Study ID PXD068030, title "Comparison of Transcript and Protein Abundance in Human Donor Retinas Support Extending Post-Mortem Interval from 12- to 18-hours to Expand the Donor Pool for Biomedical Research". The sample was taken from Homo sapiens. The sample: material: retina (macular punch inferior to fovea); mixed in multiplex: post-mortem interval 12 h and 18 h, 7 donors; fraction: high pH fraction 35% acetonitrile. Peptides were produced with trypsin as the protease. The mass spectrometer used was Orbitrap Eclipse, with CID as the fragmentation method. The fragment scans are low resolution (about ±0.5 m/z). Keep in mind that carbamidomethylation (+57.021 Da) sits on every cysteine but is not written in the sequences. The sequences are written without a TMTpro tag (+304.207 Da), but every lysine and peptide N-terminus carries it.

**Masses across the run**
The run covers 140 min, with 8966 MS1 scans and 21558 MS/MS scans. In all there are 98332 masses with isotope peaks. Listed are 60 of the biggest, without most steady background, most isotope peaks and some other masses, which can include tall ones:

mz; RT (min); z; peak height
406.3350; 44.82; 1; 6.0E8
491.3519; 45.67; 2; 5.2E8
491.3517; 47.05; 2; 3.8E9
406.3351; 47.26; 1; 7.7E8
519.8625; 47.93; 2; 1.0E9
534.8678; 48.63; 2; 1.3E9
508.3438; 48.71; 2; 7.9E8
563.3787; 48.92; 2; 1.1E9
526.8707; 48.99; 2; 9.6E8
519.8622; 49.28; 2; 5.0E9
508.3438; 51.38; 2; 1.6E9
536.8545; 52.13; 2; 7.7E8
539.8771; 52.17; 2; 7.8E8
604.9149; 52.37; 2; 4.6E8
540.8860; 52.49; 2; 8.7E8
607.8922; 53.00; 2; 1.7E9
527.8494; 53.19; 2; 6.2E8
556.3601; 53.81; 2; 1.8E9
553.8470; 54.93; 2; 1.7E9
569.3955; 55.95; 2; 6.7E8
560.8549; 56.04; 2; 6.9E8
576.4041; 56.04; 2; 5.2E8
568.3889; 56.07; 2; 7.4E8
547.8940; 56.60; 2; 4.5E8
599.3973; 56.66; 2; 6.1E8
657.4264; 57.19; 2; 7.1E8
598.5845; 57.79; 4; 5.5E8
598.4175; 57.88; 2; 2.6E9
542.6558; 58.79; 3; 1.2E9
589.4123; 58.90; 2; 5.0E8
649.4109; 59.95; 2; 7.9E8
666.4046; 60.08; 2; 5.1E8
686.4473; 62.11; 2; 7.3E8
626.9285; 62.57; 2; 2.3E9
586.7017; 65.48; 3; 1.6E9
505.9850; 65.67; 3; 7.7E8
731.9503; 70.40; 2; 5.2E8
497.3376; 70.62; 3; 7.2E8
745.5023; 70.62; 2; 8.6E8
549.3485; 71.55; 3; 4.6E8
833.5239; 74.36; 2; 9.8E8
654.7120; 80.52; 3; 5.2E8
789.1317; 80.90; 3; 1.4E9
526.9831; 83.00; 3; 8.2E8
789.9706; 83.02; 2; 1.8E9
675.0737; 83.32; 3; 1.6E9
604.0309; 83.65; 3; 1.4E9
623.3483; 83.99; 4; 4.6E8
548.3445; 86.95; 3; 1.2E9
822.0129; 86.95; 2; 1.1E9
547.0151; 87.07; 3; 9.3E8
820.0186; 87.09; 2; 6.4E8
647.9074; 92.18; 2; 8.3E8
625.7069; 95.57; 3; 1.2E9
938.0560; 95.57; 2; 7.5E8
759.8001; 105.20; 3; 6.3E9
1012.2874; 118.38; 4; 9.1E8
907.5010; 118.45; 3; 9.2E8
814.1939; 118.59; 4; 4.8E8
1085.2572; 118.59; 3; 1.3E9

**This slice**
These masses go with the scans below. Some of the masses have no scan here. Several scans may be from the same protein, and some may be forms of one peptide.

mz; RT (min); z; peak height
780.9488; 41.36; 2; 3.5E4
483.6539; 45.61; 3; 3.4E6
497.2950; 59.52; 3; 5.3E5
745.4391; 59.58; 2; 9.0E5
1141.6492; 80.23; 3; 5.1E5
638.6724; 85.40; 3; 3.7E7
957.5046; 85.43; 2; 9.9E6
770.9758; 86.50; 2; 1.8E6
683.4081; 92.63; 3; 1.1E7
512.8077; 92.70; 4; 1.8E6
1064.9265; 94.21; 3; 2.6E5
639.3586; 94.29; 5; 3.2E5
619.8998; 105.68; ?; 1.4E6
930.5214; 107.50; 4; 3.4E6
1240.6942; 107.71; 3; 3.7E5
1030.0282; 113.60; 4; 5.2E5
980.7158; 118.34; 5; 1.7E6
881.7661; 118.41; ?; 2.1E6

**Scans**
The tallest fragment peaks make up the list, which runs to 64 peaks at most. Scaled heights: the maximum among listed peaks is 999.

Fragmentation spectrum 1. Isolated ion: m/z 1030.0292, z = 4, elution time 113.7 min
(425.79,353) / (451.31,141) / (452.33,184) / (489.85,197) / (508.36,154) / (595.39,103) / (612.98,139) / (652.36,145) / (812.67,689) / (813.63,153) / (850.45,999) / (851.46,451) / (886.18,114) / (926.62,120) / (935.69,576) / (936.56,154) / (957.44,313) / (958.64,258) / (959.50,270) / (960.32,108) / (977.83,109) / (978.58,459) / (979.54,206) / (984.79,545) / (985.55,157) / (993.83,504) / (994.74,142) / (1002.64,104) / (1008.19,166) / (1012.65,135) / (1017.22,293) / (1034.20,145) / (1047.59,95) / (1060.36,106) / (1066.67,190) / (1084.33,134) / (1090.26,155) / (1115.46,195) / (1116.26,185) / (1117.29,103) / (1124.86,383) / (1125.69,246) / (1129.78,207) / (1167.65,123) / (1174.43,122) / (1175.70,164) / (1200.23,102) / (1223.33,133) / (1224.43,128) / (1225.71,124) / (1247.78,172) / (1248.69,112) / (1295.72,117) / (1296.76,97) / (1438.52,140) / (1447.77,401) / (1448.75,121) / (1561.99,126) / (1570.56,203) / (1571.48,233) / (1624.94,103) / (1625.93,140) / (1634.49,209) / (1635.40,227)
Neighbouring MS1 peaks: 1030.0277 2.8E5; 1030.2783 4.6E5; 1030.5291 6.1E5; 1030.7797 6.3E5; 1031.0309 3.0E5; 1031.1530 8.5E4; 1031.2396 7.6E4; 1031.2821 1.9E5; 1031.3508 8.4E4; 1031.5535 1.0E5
Proposed peptides:
1) FPFFNPIQTQVFNTVYN[Deamidated]SDDNVFVGAPTGSGK 35%
2) FPFFNPIQTQVFNTVYNSDDN[Deamidated]VFVGAPTGSGK 15%
3) FPFFNPIQTQVFN[Deamidated]TVYNSDDNVFVGAPTGSGK 15%
4) FPFFNPIQTQ[Deamidated]VFNTVYNSDDNVFVGAPTGSGK 15%
Localization is not certain.
Interpreted peaks (top candidate):
(425.79,353) <y6++> / (451.31,141) <y1> / (452.33,184) <b1> / (489.85,197) <y8++> / (508.36,154) <y2> / (595.39,103) <y3> / (612.98,139) <y10++> / (652.36,145) <y4> / (812.67,689) <b11++> / (813.63,153) <none> / (850.45,999) <y6> / (851.46,451) <y6 M+1> / (886.18,114) <none> / (926.62,120) <none> / (935.69,576) <y16++> / (936.56,154) <none> / (957.44,313) <b5> / (958.64,258) <none> / (959.50,270) <none> / (960.32,108) <none> / (977.83,109) <none> / (978.58,459) <y8> / (979.54,206) <y8 M+1> / (984.79,545) <none> / (985.55,157) <none> / (993.83,504) <b14++> / (994.74,142) <none> / (1002.64,104) <none> / (1008.19,166) <none> / (1012.65,135) <none> / (1017.22,293) <y17++> / (1034.20,145) <none> / (1047.59,95) <none> / (1060.36,106) <none> / (1066.67,190) <y18++> / (1084.33,134) <none> / (1090.26,155) <none> / (1115.46,195) <none> / (1116.26,185) <none> / (1117.29,103) <none> / (1124.86,383) <b16++> / (1125.69,246) <none> / (1129.78,207) <none> / (1167.65,123) <b7> / (1174.43,122) <y20++> / (1175.70,164) <none> / (1200.23,102) <none> / (1223.33,133) <none> / (1224.43,128) <none> / (1225.71,124) <b18++> / (1247.78,172) <y21++> / (1248.69,112) <none> / (1295.72,117) <b8> / (1296.76,97) <b8 M+1> / (1438.52,140) <none> / (1447.77,401) <none> / (1448.75,121) <none> / (1561.99,126) <none> / (1570.56,203) <b24++> / (1571.48,233) <none> / (1624.94,103) <none> / (1625.93,140) <none> / (1634.49,209) <b26++> / (1635.40,227) <none>

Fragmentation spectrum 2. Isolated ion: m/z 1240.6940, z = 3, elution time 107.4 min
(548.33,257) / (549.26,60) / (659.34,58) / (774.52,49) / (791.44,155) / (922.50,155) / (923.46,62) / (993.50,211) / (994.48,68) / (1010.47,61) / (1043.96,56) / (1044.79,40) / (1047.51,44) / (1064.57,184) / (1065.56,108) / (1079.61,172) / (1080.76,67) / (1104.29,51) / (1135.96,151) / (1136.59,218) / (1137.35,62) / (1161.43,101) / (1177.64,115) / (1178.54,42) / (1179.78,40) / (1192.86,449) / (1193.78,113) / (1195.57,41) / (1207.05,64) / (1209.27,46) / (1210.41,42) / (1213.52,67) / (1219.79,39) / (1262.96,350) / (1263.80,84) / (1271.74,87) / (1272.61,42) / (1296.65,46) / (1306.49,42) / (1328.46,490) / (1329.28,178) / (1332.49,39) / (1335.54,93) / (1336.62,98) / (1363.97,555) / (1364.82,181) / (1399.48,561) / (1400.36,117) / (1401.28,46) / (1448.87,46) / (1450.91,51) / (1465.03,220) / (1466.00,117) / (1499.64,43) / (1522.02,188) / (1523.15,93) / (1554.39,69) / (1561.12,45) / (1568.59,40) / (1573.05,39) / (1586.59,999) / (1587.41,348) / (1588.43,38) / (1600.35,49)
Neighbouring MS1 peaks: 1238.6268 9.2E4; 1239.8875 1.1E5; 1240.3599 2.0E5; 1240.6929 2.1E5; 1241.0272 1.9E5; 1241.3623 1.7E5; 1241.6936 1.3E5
Proposed peptides:
1) SGEKPLLGGSLM[Oxidation]EYAILSAIAAMNEPK as its M+1 isotope 99%
Interpreted peaks:
(548.33,257) <y2> / (549.26,60) <y2 M+1> / (659.34,58) <y3-H2O> / (774.52,49) <y4-NH3> / (791.44,155) <y4> / (922.50,155) <y5> / (923.46,62) <y5 M+1> / (993.50,211) <y6> / (994.48,68) <y6 M+1> / (1010.47,61) <b4> / (1043.96,56) <b14++> / (1044.79,40) <none> / (1047.51,44) <y7-NH3> / (1064.57,184) <y7> / (1065.56,108) <y7 M+1> / (1079.61,172) <b15++> / (1080.76,67) <none> / (1104.29,51) <none> / (1135.96,151) <none> / (1136.59,218) <y18++ or b16++> / (1137.35,62) <none> / (1161.43,101) <none> / (1177.64,115) <y8> / (1178.54,42) <y8 M+1> / (1179.78,40) <none> / (1192.86,449) <b17++> / (1193.78,113) <none> / (1195.57,41) <none> / (1207.05,64) <none> / (1209.27,46) <none> / (1210.41,42) <none> / (1213.52,67) <none> / (1219.79,39) <none> / (1262.96,350) <b19-H2O++> / (1263.80,84) <none> / (1271.74,87) <b19++> / (1272.61,42) <none> / (1296.65,46) <none> / (1306.49,42) <none> / (1328.46,490) <b20++> / (1329.28,178) <none> / (1332.49,39) <none> / (1335.54,93) <none> / (1336.62,98) <none> / (1363.97,555) <b21++> / (1364.82,181) <none> / (1399.48,561) <b22++> / (1400.36,117) <none> / (1401.28,46) <none> / (1448.87,46) <y11> / (1450.91,51) <none> / (1465.03,220) <b23++> / (1466.00,117) <none> / (1499.64,43) <none> / (1522.02,188) <b24++> / (1523.15,93) <none> / (1554.39,69) <none> / (1561.12,45) <none> / (1568.59,40) <none> / (1573.05,39) <none> / (1586.59,999) <b25++> / (1587.41,348) <none> / (1588.43,38) <none> / (1600.35,49) <none>

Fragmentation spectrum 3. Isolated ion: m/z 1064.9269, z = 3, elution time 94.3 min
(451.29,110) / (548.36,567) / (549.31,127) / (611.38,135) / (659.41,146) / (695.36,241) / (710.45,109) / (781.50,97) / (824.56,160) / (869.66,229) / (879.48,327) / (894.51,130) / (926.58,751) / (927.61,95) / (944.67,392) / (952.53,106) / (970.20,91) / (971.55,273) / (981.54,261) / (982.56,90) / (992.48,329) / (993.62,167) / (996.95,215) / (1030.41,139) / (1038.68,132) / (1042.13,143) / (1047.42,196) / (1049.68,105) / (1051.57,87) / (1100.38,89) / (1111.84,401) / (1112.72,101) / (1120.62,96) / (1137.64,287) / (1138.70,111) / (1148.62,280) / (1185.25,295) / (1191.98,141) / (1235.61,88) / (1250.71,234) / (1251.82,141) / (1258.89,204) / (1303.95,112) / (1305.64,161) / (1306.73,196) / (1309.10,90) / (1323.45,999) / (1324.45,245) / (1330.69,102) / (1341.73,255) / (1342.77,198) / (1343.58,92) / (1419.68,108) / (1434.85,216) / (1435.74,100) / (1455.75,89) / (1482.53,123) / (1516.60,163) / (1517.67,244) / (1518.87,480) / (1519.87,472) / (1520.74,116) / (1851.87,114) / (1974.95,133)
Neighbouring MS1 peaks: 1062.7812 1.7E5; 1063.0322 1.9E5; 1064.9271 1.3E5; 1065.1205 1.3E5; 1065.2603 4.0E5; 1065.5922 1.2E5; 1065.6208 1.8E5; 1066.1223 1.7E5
Proposed peptides:
1) GLLLSCIEDKNPCIFFEPK 90%
Interpreted peaks:
(451.29,110) <y1> / (548.36,567) <y2> / (549.31,127) <y2 M+1> / (611.38,135) <none> / (659.41,146) <y3-H2O> / (695.36,241) <none> / (710.45,109) <none> / (781.50,97) <none> / (824.56,160) <y4> / (869.66,229) <b10++> / (879.48,327) <none> / (894.51,130) <none> / (926.58,751) <b11++> / (927.61,95) <none> / (944.67,392) <y10++ or y18+++> / (952.53,106) <none> / (970.20,91) <none> / (971.55,273) <y5> / (981.54,261) <none> / (982.56,90) <none> / (992.48,329) <none> / (993.62,167) <none> / (996.95,215) <none> / (1030.41,139) <none> / (1038.68,132) <none> / (1042.13,143) <none> / (1047.42,196) <none> / (1049.68,105) <none> / (1051.57,87) <none> / (1100.38,89) <none> / (1111.84,401) <b14++> / (1112.72,101) <none> / (1120.62,96) <none> / (1137.64,287) <none> / (1138.70,111) <none> / (1148.62,280) <none> / (1185.25,295) <b15++> / (1191.98,141) <none> / (1235.61,88) <none> / (1250.71,234) <none> / (1251.82,141) <none> / (1258.89,204) <b16++> / (1303.95,112) <none> / (1305.64,161) <b9> / (1306.73,196) <none> / (1309.10,90) <none> / (1323.45,999) <b17++> / (1324.45,245) <none> / (1330.69,102) <none> / (1341.73,255) <y8> / (1342.77,198) <y8 M+1> / (1343.58,92) <none> / (1419.68,108) <none> / (1434.85,216) <none> / (1435.74,100) <none> / (1455.75,89) <y9> / (1482.53,123) <none> / (1516.60,163) <none> / (1517.67,244) <none> / (1518.87,480) <none> / (1519.87,472) <none> / (1520.74,116) <none> / (1851.87,114) <b11> / (1974.95,133) <none>

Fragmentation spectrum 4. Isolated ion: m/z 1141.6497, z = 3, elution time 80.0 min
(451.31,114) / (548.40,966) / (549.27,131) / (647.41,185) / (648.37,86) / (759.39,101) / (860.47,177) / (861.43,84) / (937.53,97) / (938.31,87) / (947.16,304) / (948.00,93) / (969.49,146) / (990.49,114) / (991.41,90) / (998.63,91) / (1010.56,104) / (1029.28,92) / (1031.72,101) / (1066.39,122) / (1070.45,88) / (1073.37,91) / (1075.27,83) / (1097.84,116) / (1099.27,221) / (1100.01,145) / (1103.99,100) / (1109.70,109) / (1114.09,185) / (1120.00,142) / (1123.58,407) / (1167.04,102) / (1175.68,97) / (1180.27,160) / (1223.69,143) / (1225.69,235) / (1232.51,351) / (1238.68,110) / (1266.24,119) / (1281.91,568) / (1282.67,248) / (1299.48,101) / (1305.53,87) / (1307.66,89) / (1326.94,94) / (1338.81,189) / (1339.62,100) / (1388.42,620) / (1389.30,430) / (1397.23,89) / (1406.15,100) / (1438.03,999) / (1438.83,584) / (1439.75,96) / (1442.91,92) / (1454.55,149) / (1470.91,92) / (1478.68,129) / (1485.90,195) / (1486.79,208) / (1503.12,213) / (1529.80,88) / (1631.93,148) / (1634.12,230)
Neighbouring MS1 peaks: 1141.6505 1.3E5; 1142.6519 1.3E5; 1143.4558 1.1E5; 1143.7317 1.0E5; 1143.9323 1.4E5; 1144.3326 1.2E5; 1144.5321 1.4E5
Proposed peptides:
1) LPDYKPYPM[Oxidation]YPATTSLVNVVPK as its M+1 isotope 98%
Interpreted peaks:
(451.31,114) <y1> / (548.40,966) <y2> / (549.27,131) <y2 M+1> / (647.41,185) <y3> / (648.37,86) <y3 M+1> / (759.39,101) <none> / (860.47,177) <y5> / (861.43,84) <y5 M+1> / (937.53,97) <none> / (938.31,87) <none> / (947.16,304) <b10++> / (948.00,93) <none> / (969.49,146) <y15++> / (990.49,114) <none> / (991.41,90) <none> / (998.63,91) <none> / (1010.56,104) <none> / (1029.28,92) <none> / (1031.72,101) <none> / (1066.39,122) <none> / (1070.45,88) <none> / (1073.37,91) <none> / (1075.27,83) <none> / (1097.84,116) <none> / (1099.27,221) <y17++> / (1100.01,145) <none> / (1103.99,100) <none> / (1109.70,109) <none> / (1114.09,185) <none> / (1120.00,142) <none> / (1123.58,407) <b14-H2O++ or b14-NH3++> / (1167.04,102) <none> / (1175.68,97) <b15++> / (1180.27,160) <none> / (1223.69,143) <none> / (1225.69,235) <b5> / (1232.51,351) <b16++> / (1238.68,110) <none> / (1266.24,119) <none> / (1281.91,568) <b17++> / (1282.67,248) <none> / (1299.48,101) <none> / (1305.53,87) <none> / (1307.66,89) <none> / (1326.94,94) <none> / (1338.81,189) <b18++> / (1339.62,100) <none> / (1388.42,620) <b19++> / (1389.30,430) <none> / (1397.23,89) <y19++> / (1406.15,100) <none> / (1438.03,999) <b20++> / (1438.83,584) <none> / (1439.75,96) <none> / (1442.91,92) <none> / (1454.55,149) <y20++> / (1470.91,92) <none> / (1478.68,129) <none> / (1485.90,195) <b7> / (1486.79,208) <b21++> / (1503.12,213) <y21++> / (1529.80,88) <y12> / (1631.93,148) <none> / (1634.12,230) <none>

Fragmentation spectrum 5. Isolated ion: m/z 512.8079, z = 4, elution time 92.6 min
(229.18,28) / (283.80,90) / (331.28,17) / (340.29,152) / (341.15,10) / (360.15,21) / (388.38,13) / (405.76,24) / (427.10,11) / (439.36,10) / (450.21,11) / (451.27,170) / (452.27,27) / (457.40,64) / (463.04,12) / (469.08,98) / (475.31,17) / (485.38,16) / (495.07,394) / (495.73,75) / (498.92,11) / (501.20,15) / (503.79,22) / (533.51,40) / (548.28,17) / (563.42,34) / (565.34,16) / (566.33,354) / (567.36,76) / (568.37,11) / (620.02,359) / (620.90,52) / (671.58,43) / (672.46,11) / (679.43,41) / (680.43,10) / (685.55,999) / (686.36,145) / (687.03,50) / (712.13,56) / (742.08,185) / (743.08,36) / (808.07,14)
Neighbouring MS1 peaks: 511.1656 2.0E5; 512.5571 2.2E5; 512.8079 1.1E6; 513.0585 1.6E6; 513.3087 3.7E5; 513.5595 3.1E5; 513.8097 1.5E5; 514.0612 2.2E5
Proposed peptides:
1) LDLVHTAALMLDK 99%
Interpreted peaks:
(229.18,28) <none> / (283.80,90) <y2++> / (331.28,17) <none> / (340.29,152) <y3++> / (341.15,10) <none> / (360.15,21) <none> / (388.38,13) <none> / (405.76,24) <y4++> / (427.10,11) <none> / (439.36,10) <none> / (450.21,11) <none> / (451.27,170) <y1> / (452.27,27) <y1 M+1> / (457.40,64) <none> / (463.04,12) <none> / (469.08,98) <none> / (475.31,17) <none> / (485.38,16) <none> / (495.07,394) <none> / (495.73,75) <none> / (498.92,11) <none> / (501.20,15) <none> / (503.79,22) <none> / (533.51,40) <none> / (548.28,17) <none> / (563.42,34) <b8++> / (565.34,16) <none> / (566.33,354) <y2> / (567.36,76) <y2 M+1> / (568.37,11) <none> / (620.02,359) <b9++> / (620.90,52) <none> / (671.58,43) <none> / (672.46,11) <none> / (679.43,41) <y3> / (680.43,10) <y3 M+1> / (685.55,999) <b10++> / (686.36,145) <none> / (687.03,50) <none> / (712.13,56) <none> / (742.08,185) <b11++> / (743.08,36) <none> / (808.07,14) <none>

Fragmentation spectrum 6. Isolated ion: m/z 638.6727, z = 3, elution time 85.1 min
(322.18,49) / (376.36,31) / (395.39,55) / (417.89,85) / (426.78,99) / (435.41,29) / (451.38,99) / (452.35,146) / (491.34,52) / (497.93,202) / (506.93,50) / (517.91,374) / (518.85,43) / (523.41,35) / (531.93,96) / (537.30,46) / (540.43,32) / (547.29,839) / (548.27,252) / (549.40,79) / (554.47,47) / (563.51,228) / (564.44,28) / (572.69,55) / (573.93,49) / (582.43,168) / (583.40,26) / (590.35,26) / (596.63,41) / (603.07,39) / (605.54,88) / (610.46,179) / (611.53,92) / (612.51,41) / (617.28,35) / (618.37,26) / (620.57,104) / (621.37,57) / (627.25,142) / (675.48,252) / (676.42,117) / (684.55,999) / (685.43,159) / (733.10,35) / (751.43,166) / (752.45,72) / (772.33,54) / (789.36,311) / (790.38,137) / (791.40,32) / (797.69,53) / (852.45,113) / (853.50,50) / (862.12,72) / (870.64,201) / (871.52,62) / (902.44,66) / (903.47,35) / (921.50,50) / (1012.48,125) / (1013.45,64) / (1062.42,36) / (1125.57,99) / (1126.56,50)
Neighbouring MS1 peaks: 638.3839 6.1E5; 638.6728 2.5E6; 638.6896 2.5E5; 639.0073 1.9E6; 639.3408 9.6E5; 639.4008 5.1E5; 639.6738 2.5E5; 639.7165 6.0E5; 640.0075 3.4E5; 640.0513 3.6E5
Proposed peptides:
1) WFLTCINQPQFR 99%
Interpreted peaks:
(322.18,49) <y2> / (376.36,31) <none> / (395.39,55) <y6++> / (417.89,85) <none> / (426.78,99) <b4++> / (435.41,29) <none> / (451.38,99) <none> / (452.35,146) <none> / (491.34,52) <b1> / (497.93,202) <none> / (506.93,50) <none> / (517.91,374) <none> / (518.85,43) <none> / (523.41,35) <none> / (531.93,96) <y8++> / (537.30,46) <none> / (540.43,32) <none> / (547.29,839) <y4> / (548.27,252) <y4 M+1> / (549.40,79) <none> / (554.47,47) <none> / (563.51,228) <b6++> / (564.44,28) <none> / (572.69,55) <none> / (573.93,49) <none> / (582.43,168) <y9++> / (583.40,26) <none> / (590.35,26) <none> / (596.63,41) <none> / (603.07,39) <none> / (605.54,88) <none> / (610.46,179) <none> / (611.53,92) <none> / (612.51,41) <none> / (617.28,35) <none> / (618.37,26) <none> / (620.57,104) <b7++> / (621.37,57) <none> / (627.25,142) <none> / (675.48,252) <b8-H2O++ or y5> / (676.42,117) <none> / (684.55,999) <b8++> / (685.43,159) <none> / (733.10,35) <none> / (751.43,166) <b3> / (752.45,72) <b3 M+1> / (772.33,54) <y6-NH3> / (789.36,311) <y6> / (790.38,137) <y6 M+1> / (791.40,32) <none> / (797.69,53) <none> / (852.45,113) <b4> / (853.50,50) <b4 M+1> / (862.12,72) <none> / (870.64,201) <b11++> / (871.52,62) <none> / (902.44,66) <y7> / (903.47,35) <y7 M+1> / (921.50,50) <none> / (1012.48,125) <b5> / (1013.45,64) <b5 M+1> / (1062.42,36) <y8> / (1125.57,99) <b6> / (1126.56,50) <b6 M+1>

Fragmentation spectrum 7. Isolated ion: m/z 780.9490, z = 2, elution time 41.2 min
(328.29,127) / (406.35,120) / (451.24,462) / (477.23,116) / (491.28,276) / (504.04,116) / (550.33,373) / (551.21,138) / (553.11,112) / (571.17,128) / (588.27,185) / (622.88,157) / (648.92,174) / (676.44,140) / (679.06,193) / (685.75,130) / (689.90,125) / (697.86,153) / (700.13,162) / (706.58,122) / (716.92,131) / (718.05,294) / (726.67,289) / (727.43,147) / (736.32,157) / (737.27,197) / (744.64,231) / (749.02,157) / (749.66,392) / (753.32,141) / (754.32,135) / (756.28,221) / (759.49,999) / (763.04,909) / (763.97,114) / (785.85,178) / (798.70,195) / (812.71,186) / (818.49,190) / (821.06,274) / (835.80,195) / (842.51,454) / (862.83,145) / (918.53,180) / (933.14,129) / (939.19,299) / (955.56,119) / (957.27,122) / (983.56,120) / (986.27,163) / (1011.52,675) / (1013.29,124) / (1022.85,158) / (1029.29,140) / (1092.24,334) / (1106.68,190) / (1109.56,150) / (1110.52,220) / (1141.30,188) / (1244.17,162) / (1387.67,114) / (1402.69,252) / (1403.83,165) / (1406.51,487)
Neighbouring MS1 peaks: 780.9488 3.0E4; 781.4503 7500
Proposed peptides:
1) DEVHPEVK 40%
2) DYSGQGVVK 10%
The evidence is split between these peptides.
Interpreted peaks (top candidate):
(328.29,127) <none> / (406.35,120) <none> / (451.24,462) <y1> / (477.23,116) <none> / (491.28,276) <none> / (504.04,116) <none> / (550.33,373) <y2> / (551.21,138) <y2 M+1> / (553.11,112) <none> / (571.17,128) <none> / (588.27,185) <none> / (622.88,157) <none> / (648.92,174) <none> / (676.44,140) <none> / (679.06,193) <none> / (685.75,130) <none> / (689.90,125) <none> / (697.86,153) <none> / (700.13,162) <none> / (706.58,122) <none> / (716.92,131) <none> / (718.05,294) <none> / (726.67,289) <none> / (727.43,147) <none> / (736.32,157) <none> / (737.27,197) <none> / (744.64,231) <none> / (749.02,157) <none> / (749.66,392) <none> / (753.32,141) <none> / (754.32,135) <none> / (756.28,221) <none> / (759.49,999) <none> / (763.04,909) <none> / (763.97,114) <none> / (785.85,178) <none> / (798.70,195) <none> / (812.71,186) <none> / (818.49,190) <none> / (821.06,274) <none> / (835.80,195) <none> / (842.51,454) <none> / (862.83,145) <none> / (918.53,180) <none> / (933.14,129) <none> / (939.19,299) <none> / (955.56,119) <none> / (957.27,122) <none> / (983.56,120) <none> / (986.27,163) <none> / (1011.52,675) <b6> / (1013.29,124) <none> / (1022.85,158) <none> / (1029.29,140) <none> / (1092.24,334) <none> / (1106.68,190) <none> / (1109.56,150) <none> / (1110.52,220) <b7> / (1141.30,188) <none> / (1244.17,162) <none> / (1387.67,114) <none> / (1402.69,252) <none> / (1403.83,165) <none> / (1406.51,487) <none>

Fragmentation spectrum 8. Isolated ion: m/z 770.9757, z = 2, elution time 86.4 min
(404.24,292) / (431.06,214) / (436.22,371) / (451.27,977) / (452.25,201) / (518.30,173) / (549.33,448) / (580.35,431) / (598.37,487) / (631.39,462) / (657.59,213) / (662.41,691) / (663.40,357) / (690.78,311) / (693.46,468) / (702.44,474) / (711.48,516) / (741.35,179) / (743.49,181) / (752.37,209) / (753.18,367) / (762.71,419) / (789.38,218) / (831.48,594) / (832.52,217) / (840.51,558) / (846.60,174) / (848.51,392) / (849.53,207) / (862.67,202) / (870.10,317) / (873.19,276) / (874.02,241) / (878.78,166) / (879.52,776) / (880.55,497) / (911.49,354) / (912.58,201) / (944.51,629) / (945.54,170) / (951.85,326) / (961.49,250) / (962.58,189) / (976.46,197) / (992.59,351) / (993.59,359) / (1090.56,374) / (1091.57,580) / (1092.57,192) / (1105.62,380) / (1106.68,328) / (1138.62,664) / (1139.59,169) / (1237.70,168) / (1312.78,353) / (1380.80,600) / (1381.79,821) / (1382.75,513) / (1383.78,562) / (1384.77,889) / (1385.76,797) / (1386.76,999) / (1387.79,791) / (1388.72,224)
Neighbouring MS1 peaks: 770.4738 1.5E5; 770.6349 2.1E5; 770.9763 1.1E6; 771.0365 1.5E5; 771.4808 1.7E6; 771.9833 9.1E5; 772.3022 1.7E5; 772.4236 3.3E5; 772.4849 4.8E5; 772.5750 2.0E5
Proposed peptides:
1) MIIWLEK 99%
Interpreted peaks:
(404.24,292) <none> / (431.06,214) <none> / (436.22,371) <b1> / (451.27,977) <y1> / (452.25,201) <y1 M+1> / (518.30,173) <none> / (549.33,448) <b2> / (580.35,431) <y2> / (598.37,487) <none> / (631.39,462) <none> / (657.59,213) <none> / (662.41,691) <b3> / (663.40,357) <b3 M+1> / (690.78,311) <none> / (693.46,468) <y3> / (702.44,474) <none> / (711.48,516) <none> / (741.35,179) <none> / (743.49,181) <none> / (752.37,209) <none> / (753.18,367) <none> / (762.71,419) <none> / (789.38,218) <none> / (831.48,594) <none> / (832.52,217) <none> / (840.51,558) <none> / (846.60,174) <none> / (848.51,392) <b4> / (849.53,207) <b4 M+1> / (862.67,202) <none> / (870.10,317) <none> / (873.19,276) <none> / (874.02,241) <none> / (878.78,166) <none> / (879.52,776) <y4> / (880.55,497) <y4 M+1> / (911.49,354) <none> / (912.58,201) <none> / (944.51,629) <none> / (945.54,170) <none> / (951.85,326) <none> / (961.49,250) <b5> / (962.58,189) <b5 M+1> / (976.46,197) <none> / (992.59,351) <y5> / (993.59,359) <none> / (1090.56,374) <b6> / (1091.57,580) <none> / (1092.57,192) <none> / (1105.62,380) <y6> / (1106.68,328) <y6 M+1> / (1138.62,664) <none> / (1139.59,169) <none> / (1237.70,168) <none> / (1312.78,353) <none> / (1380.80,600) <none> / (1381.79,821) <none> / (1382.75,513) <none> / (1383.78,562) <none> / (1384.77,889) <none> / (1385.76,797) <none> / (1386.76,999) <none> / (1387.79,791) <none> / (1388.72,224) <none>

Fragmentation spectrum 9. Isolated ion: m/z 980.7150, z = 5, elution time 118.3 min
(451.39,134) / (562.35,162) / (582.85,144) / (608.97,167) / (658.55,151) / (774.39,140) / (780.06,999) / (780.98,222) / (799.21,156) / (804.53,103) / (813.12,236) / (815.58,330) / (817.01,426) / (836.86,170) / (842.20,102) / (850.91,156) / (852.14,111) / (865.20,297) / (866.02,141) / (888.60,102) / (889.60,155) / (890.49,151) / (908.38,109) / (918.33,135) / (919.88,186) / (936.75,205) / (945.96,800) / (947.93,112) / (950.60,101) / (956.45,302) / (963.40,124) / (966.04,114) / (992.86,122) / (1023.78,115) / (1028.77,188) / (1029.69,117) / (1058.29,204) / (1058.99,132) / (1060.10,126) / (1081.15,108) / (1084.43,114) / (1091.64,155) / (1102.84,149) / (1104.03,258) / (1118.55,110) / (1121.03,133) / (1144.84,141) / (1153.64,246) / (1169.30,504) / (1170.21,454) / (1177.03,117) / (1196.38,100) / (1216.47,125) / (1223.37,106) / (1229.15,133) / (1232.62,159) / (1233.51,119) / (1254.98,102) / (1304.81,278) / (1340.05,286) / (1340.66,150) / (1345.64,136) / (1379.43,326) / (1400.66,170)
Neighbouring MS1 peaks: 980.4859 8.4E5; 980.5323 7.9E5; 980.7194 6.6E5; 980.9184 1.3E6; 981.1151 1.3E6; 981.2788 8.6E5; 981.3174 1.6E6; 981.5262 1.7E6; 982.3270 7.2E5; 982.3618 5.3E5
Proposed peptides:
1) GSTPEAAAQVVQWVSFADSDIVPPASTWVFPTLGIMHHNK 90%
Interpreted peaks:
(451.39,134) <y1> / (562.35,162) <none> / (582.85,144) <none> / (608.97,167) <none> / (658.55,151) <none> / (774.39,140) <none> / (780.06,999) <none> / (780.98,222) <none> / (799.21,156) <none> / (804.53,103) <none> / (813.12,236) <none> / (815.58,330) <b13++> / (817.01,426) <none> / (836.86,170) <none> / (842.20,102) <none> / (850.91,156) <none> / (852.14,111) <none> / (865.20,297) <none> / (866.02,141) <none> / (888.60,102) <none> / (889.60,155) <none> / (890.49,151) <none> / (908.38,109) <none> / (918.33,135) <none> / (919.88,186) <none> / (936.75,205) <none> / (945.96,800) <none> / (947.93,112) <none> / (950.60,101) <none> / (956.45,302) <y23+++> / (963.40,124) <none> / (966.04,114) <none> / (992.86,122) <none> / (1023.78,115) <none> / (1028.77,188) <none> / (1029.69,117) <none> / (1058.29,204) <none> / (1058.99,132) <none> / (1060.10,126) <none> / (1081.15,108) <none> / (1084.43,114) <none> / (1091.64,155) <none> / (1102.84,149) <none> / (1104.03,258) <none> / (1118.55,110) <none> / (1121.03,133) <none> / (1144.84,141) <none> / (1153.64,246) <none> / (1169.30,504) <y18++> / (1170.21,454) <none> / (1177.03,117) <none> / (1196.38,100) <none> / (1216.47,125) <none> / (1223.37,106) <none> / (1229.15,133) <none> / (1232.62,159) <b21++> / (1233.51,119) <none> / (1254.98,102) <none> / (1304.81,278) <none> / (1340.05,286) <none> / (1340.66,150) <none> / (1345.64,136) <none> / (1379.43,326) <b24++> / (1400.66,170) <none>

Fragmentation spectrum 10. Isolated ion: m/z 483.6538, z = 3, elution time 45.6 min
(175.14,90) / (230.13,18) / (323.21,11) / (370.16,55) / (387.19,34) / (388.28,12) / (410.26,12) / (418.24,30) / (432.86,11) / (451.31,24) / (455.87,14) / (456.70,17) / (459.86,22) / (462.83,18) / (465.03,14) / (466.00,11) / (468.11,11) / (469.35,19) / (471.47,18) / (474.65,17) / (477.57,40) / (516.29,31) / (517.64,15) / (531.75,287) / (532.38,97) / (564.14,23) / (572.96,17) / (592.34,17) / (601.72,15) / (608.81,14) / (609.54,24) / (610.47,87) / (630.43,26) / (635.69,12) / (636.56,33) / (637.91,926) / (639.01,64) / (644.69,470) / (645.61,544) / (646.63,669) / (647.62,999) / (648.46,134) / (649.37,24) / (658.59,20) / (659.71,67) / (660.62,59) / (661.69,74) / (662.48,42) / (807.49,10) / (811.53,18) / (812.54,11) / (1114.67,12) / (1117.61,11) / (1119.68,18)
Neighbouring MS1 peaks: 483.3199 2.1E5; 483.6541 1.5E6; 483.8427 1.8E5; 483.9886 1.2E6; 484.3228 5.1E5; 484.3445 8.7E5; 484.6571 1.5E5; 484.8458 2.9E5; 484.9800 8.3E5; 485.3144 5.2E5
Proposed peptides:
1) ILVKPDR 95%
Interpreted peaks:
(175.14,90) <y1> / (230.13,18) <none> / (323.21,11) <none> / (370.16,55) <y3-NH3> / (387.19,34) <y3> / (388.28,12) <y3 M+1> / (410.26,12) <none> / (418.24,30) <b1> / (432.86,11) <none> / (451.31,24) <none> / (455.87,14) <none> / (456.70,17) <none> / (459.86,22) <y5++> / (462.83,18) <none> / (465.03,14) <none> / (466.00,11) <none> / (468.11,11) <none> / (469.35,19) <none> / (471.47,18) <none> / (474.65,17) <none> / (477.57,40) <none> / (516.29,31) <y6++> / (517.64,15) <none> / (531.75,287) <b4++> / (532.38,97) <none> / (564.14,23) <none> / (572.96,17) <none> / (592.34,17) <none> / (601.72,15) <none> / (608.81,14) <none> / (609.54,24) <none> / (610.47,87) <none> / (630.43,26) <b3> / (635.69,12) <none> / (636.56,33) <none> / (637.91,926) <b6++> / (639.01,64) <none> / (644.69,470) <none> / (645.61,544) <none> / (646.63,669) <none> / (647.62,999) <none> / (648.46,134) <none> / (649.37,24) <none> / (658.59,20) <none> / (659.71,67) <none> / (660.62,59) <none> / (661.69,74) <none> / (662.48,42) <none> / (807.49,10) <none> / (811.53,18) <none> / (812.54,11) <none> / (1114.67,12) <none> / (1117.61,11) <none> / (1119.68,18) <none>

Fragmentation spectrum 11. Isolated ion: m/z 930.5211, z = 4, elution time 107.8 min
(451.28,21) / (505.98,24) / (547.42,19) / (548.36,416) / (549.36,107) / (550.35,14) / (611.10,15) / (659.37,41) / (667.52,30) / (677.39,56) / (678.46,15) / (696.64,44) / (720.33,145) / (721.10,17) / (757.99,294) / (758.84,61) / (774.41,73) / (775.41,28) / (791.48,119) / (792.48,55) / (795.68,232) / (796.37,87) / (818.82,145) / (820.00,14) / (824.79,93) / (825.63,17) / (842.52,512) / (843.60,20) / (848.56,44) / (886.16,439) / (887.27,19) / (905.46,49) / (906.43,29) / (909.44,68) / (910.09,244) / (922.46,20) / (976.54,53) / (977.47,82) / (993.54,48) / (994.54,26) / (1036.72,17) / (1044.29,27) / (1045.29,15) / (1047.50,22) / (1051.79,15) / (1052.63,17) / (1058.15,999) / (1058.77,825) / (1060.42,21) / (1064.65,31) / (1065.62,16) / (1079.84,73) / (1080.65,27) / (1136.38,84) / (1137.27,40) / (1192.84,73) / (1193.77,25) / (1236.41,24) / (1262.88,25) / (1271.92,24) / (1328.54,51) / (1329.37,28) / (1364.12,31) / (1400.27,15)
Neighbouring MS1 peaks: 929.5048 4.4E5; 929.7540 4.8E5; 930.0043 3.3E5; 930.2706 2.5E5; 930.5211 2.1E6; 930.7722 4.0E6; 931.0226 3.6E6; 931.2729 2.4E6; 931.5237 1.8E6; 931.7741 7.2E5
Proposed peptides:
1) SGEKPLLGGSLM[Oxidation]EYAILSAIAAMNEPK 99%
Interpreted peaks:
(451.28,21) <y1> / (505.98,24) <b4++> / (547.42,19) <none> / (548.36,416) <y2> / (549.36,107) <y2 M+1> / (550.35,14) <none> / (611.10,15) <none> / (659.37,41) <none> / (667.52,30) <b7++> / (677.39,56) <y3> / (678.46,15) <y3 M+1> / (696.64,44) <none> / (720.33,145) <none> / (721.10,17) <none> / (757.99,294) <none> / (758.84,61) <none> / (774.41,73) <y4-NH3> / (775.41,28) <y4-NH3 M+1> / (791.48,119) <y4> / (792.48,55) <y4 M+1> / (795.68,232) <none> / (796.37,87) <none> / (818.82,145) <none> / (820.00,14) <none> / (824.79,93) <b11++> / (825.63,17) <none> / (842.52,512) <none> / (843.60,20) <none> / (848.56,44) <none> / (886.16,439) <none> / (887.27,19) <none> / (905.46,49) <y5-NH3> / (906.43,29) <y5-NH3 M+1> / (909.44,68) <none> / (910.09,244) <none> / (922.46,20) <none> / (976.54,53) <y6-NH3> / (977.47,82) <none> / (993.54,48) <none> / (994.54,26) <none> / (1036.72,17) <none> / (1044.29,27) <b14++> / (1045.29,15) <none> / (1047.50,22) <y7-NH3> / (1051.79,15) <none> / (1052.63,17) <none> / (1058.15,999) <none> / (1058.77,825) <none> / (1060.42,21) <none> / (1064.65,31) <y7> / (1065.62,16) <y7 M+1> / (1079.84,73) <none> / (1080.65,27) <none> / (1136.38,84) <b16++> / (1137.27,40) <none> / (1192.84,73) <none> / (1193.77,25) <none> / (1236.41,24) <b18++> / (1262.88,25) <none> / (1271.92,24) <b19++> / (1328.54,51) <none> / (1329.37,28) <none> / (1364.12,31) <none> / (1400.27,15) <none>

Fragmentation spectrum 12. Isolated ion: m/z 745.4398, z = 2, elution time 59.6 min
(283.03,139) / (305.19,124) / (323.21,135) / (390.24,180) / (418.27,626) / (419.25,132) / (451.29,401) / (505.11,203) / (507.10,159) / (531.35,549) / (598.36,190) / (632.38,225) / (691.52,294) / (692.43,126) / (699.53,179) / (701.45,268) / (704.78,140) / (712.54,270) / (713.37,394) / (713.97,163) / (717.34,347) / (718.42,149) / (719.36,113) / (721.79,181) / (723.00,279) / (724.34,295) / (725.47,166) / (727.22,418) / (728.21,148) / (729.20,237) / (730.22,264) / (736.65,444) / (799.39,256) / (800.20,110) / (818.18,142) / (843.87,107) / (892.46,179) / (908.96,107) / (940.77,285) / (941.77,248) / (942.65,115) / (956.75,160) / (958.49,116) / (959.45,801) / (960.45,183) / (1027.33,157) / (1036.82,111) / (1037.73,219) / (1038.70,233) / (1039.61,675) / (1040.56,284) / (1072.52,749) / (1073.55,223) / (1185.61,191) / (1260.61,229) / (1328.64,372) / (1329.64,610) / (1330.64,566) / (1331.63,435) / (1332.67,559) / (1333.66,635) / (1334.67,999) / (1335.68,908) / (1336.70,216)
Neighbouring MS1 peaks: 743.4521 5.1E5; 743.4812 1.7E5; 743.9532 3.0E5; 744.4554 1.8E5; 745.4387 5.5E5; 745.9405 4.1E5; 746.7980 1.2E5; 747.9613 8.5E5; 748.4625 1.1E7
Proposed peptides:
1) LICSNFK 99%
Interpreted peaks:
(283.03,139) <none> / (305.19,124) <none> / (323.21,135) <none> / (390.24,180) <a1> / (418.27,626) <b1> / (419.25,132) <b1 M+1> / (451.29,401) <y1> / (505.11,203) <none> / (507.10,159) <none> / (531.35,549) <b2> / (598.36,190) <y2> / (632.38,225) <none> / (691.52,294) <b3> / (692.43,126) <b3 M+1> / (699.53,179) <none> / (701.45,268) <none> / (704.78,140) <none> / (712.54,270) <y3> / (713.37,394) <none> / (713.97,163) <none> / (717.34,347) <none> / (718.42,149) <none> / (719.36,113) <none> / (721.79,181) <none> / (723.00,279) <none> / (724.34,295) <none> / (725.47,166) <none> / (727.22,418) <none> / (728.21,148) <none> / (729.20,237) <none> / (730.22,264) <none> / (736.65,444) <precursor-H2O++> / (799.39,256) <y4> / (800.20,110) <y4 M+1> / (818.18,142) <none> / (843.87,107) <none> / (892.46,179) <b5> / (908.96,107) <none> / (940.77,285) <none> / (941.77,248) <none> / (942.65,115) <none> / (956.75,160) <none> / (958.49,116) <none> / (959.45,801) <y5> / (960.45,183) <y5 M+1> / (1027.33,157) <none> / (1036.82,111) <none> / (1037.73,219) <none> / (1038.70,233) <none> / (1039.61,675) <b6> / (1040.56,284) <b6 M+1> / (1072.52,749) <y6> / (1073.55,223) <y6 M+1> / (1185.61,191) <none> / (1260.61,229) <none> / (1328.64,372) <none> / (1329.64,610) <none> / (1330.64,566) <none> / (1331.63,435) <none> / (1332.67,559) <none> / (1333.66,635) <none> / (1334.67,999) <none> / (1335.68,908) <none> / (1336.70,216) <none>

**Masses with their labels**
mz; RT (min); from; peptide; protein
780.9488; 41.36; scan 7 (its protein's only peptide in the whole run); DEVHPEVK (only a guess); C8orf76, if the peptide is right (rests on one peptide)
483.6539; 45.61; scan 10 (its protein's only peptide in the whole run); ILVKPDR; MRPL11 (rests on one peptide)
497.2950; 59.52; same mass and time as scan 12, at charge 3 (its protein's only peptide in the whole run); LICSNFK; MTMR10 (rests on one peptide)
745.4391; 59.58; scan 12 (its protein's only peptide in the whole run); LICSNFK; MTMR10 (rests on one peptide)
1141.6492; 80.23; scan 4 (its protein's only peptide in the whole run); LPDYKPYPM[Oxidation]YPATTSLVNVVPK as its M+1 isotope; CDK5 (rests on one peptide)
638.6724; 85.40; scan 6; WFLTCINQPQFR; EEF1G
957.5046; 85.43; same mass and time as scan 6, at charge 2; WFLTCINQPQFR; EEF1G
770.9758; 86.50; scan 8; MIIWLEK; TMEM245
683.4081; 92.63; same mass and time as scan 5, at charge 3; LDLVHTAALMLDK; SNRNP200
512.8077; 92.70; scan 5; LDLVHTAALMLDK; SNRNP200
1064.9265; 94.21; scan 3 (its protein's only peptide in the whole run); GLLLSCIEDKNPCIFFEPK; BCKDHB (rests on one peptide)
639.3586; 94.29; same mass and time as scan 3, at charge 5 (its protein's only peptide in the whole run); GLLLSCIEDKNPCIFFEPK; BCKDHB (rests on one peptide)
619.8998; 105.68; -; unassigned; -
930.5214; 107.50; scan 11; SGEKPLLGGSLM[Oxidation]EYAILSAIAAMNEPK; HP1BP3
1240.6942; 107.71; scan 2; SGEKPLLGGSLM[Oxidation]EYAILSAIAAMNEPK as its M+1 isotope; HP1BP3
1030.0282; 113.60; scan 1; FPFFNPIQTQVFNTVYN[Deamidated]SDDNVFVGAPTGSGK (only a guess); SNRNP200, if the peptide is right
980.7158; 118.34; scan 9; GSTPEAAAQVVQWVSFADSDIVPPASTWVFPTLGIMHHNK; EEF1G
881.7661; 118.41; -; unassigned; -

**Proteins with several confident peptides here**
- Scans 6 and 9: 2 peptides of Elongation factor 1-gamma (EEF1G, P26641). These scans cover residues 86-125 and 190-201 of its 437 residues.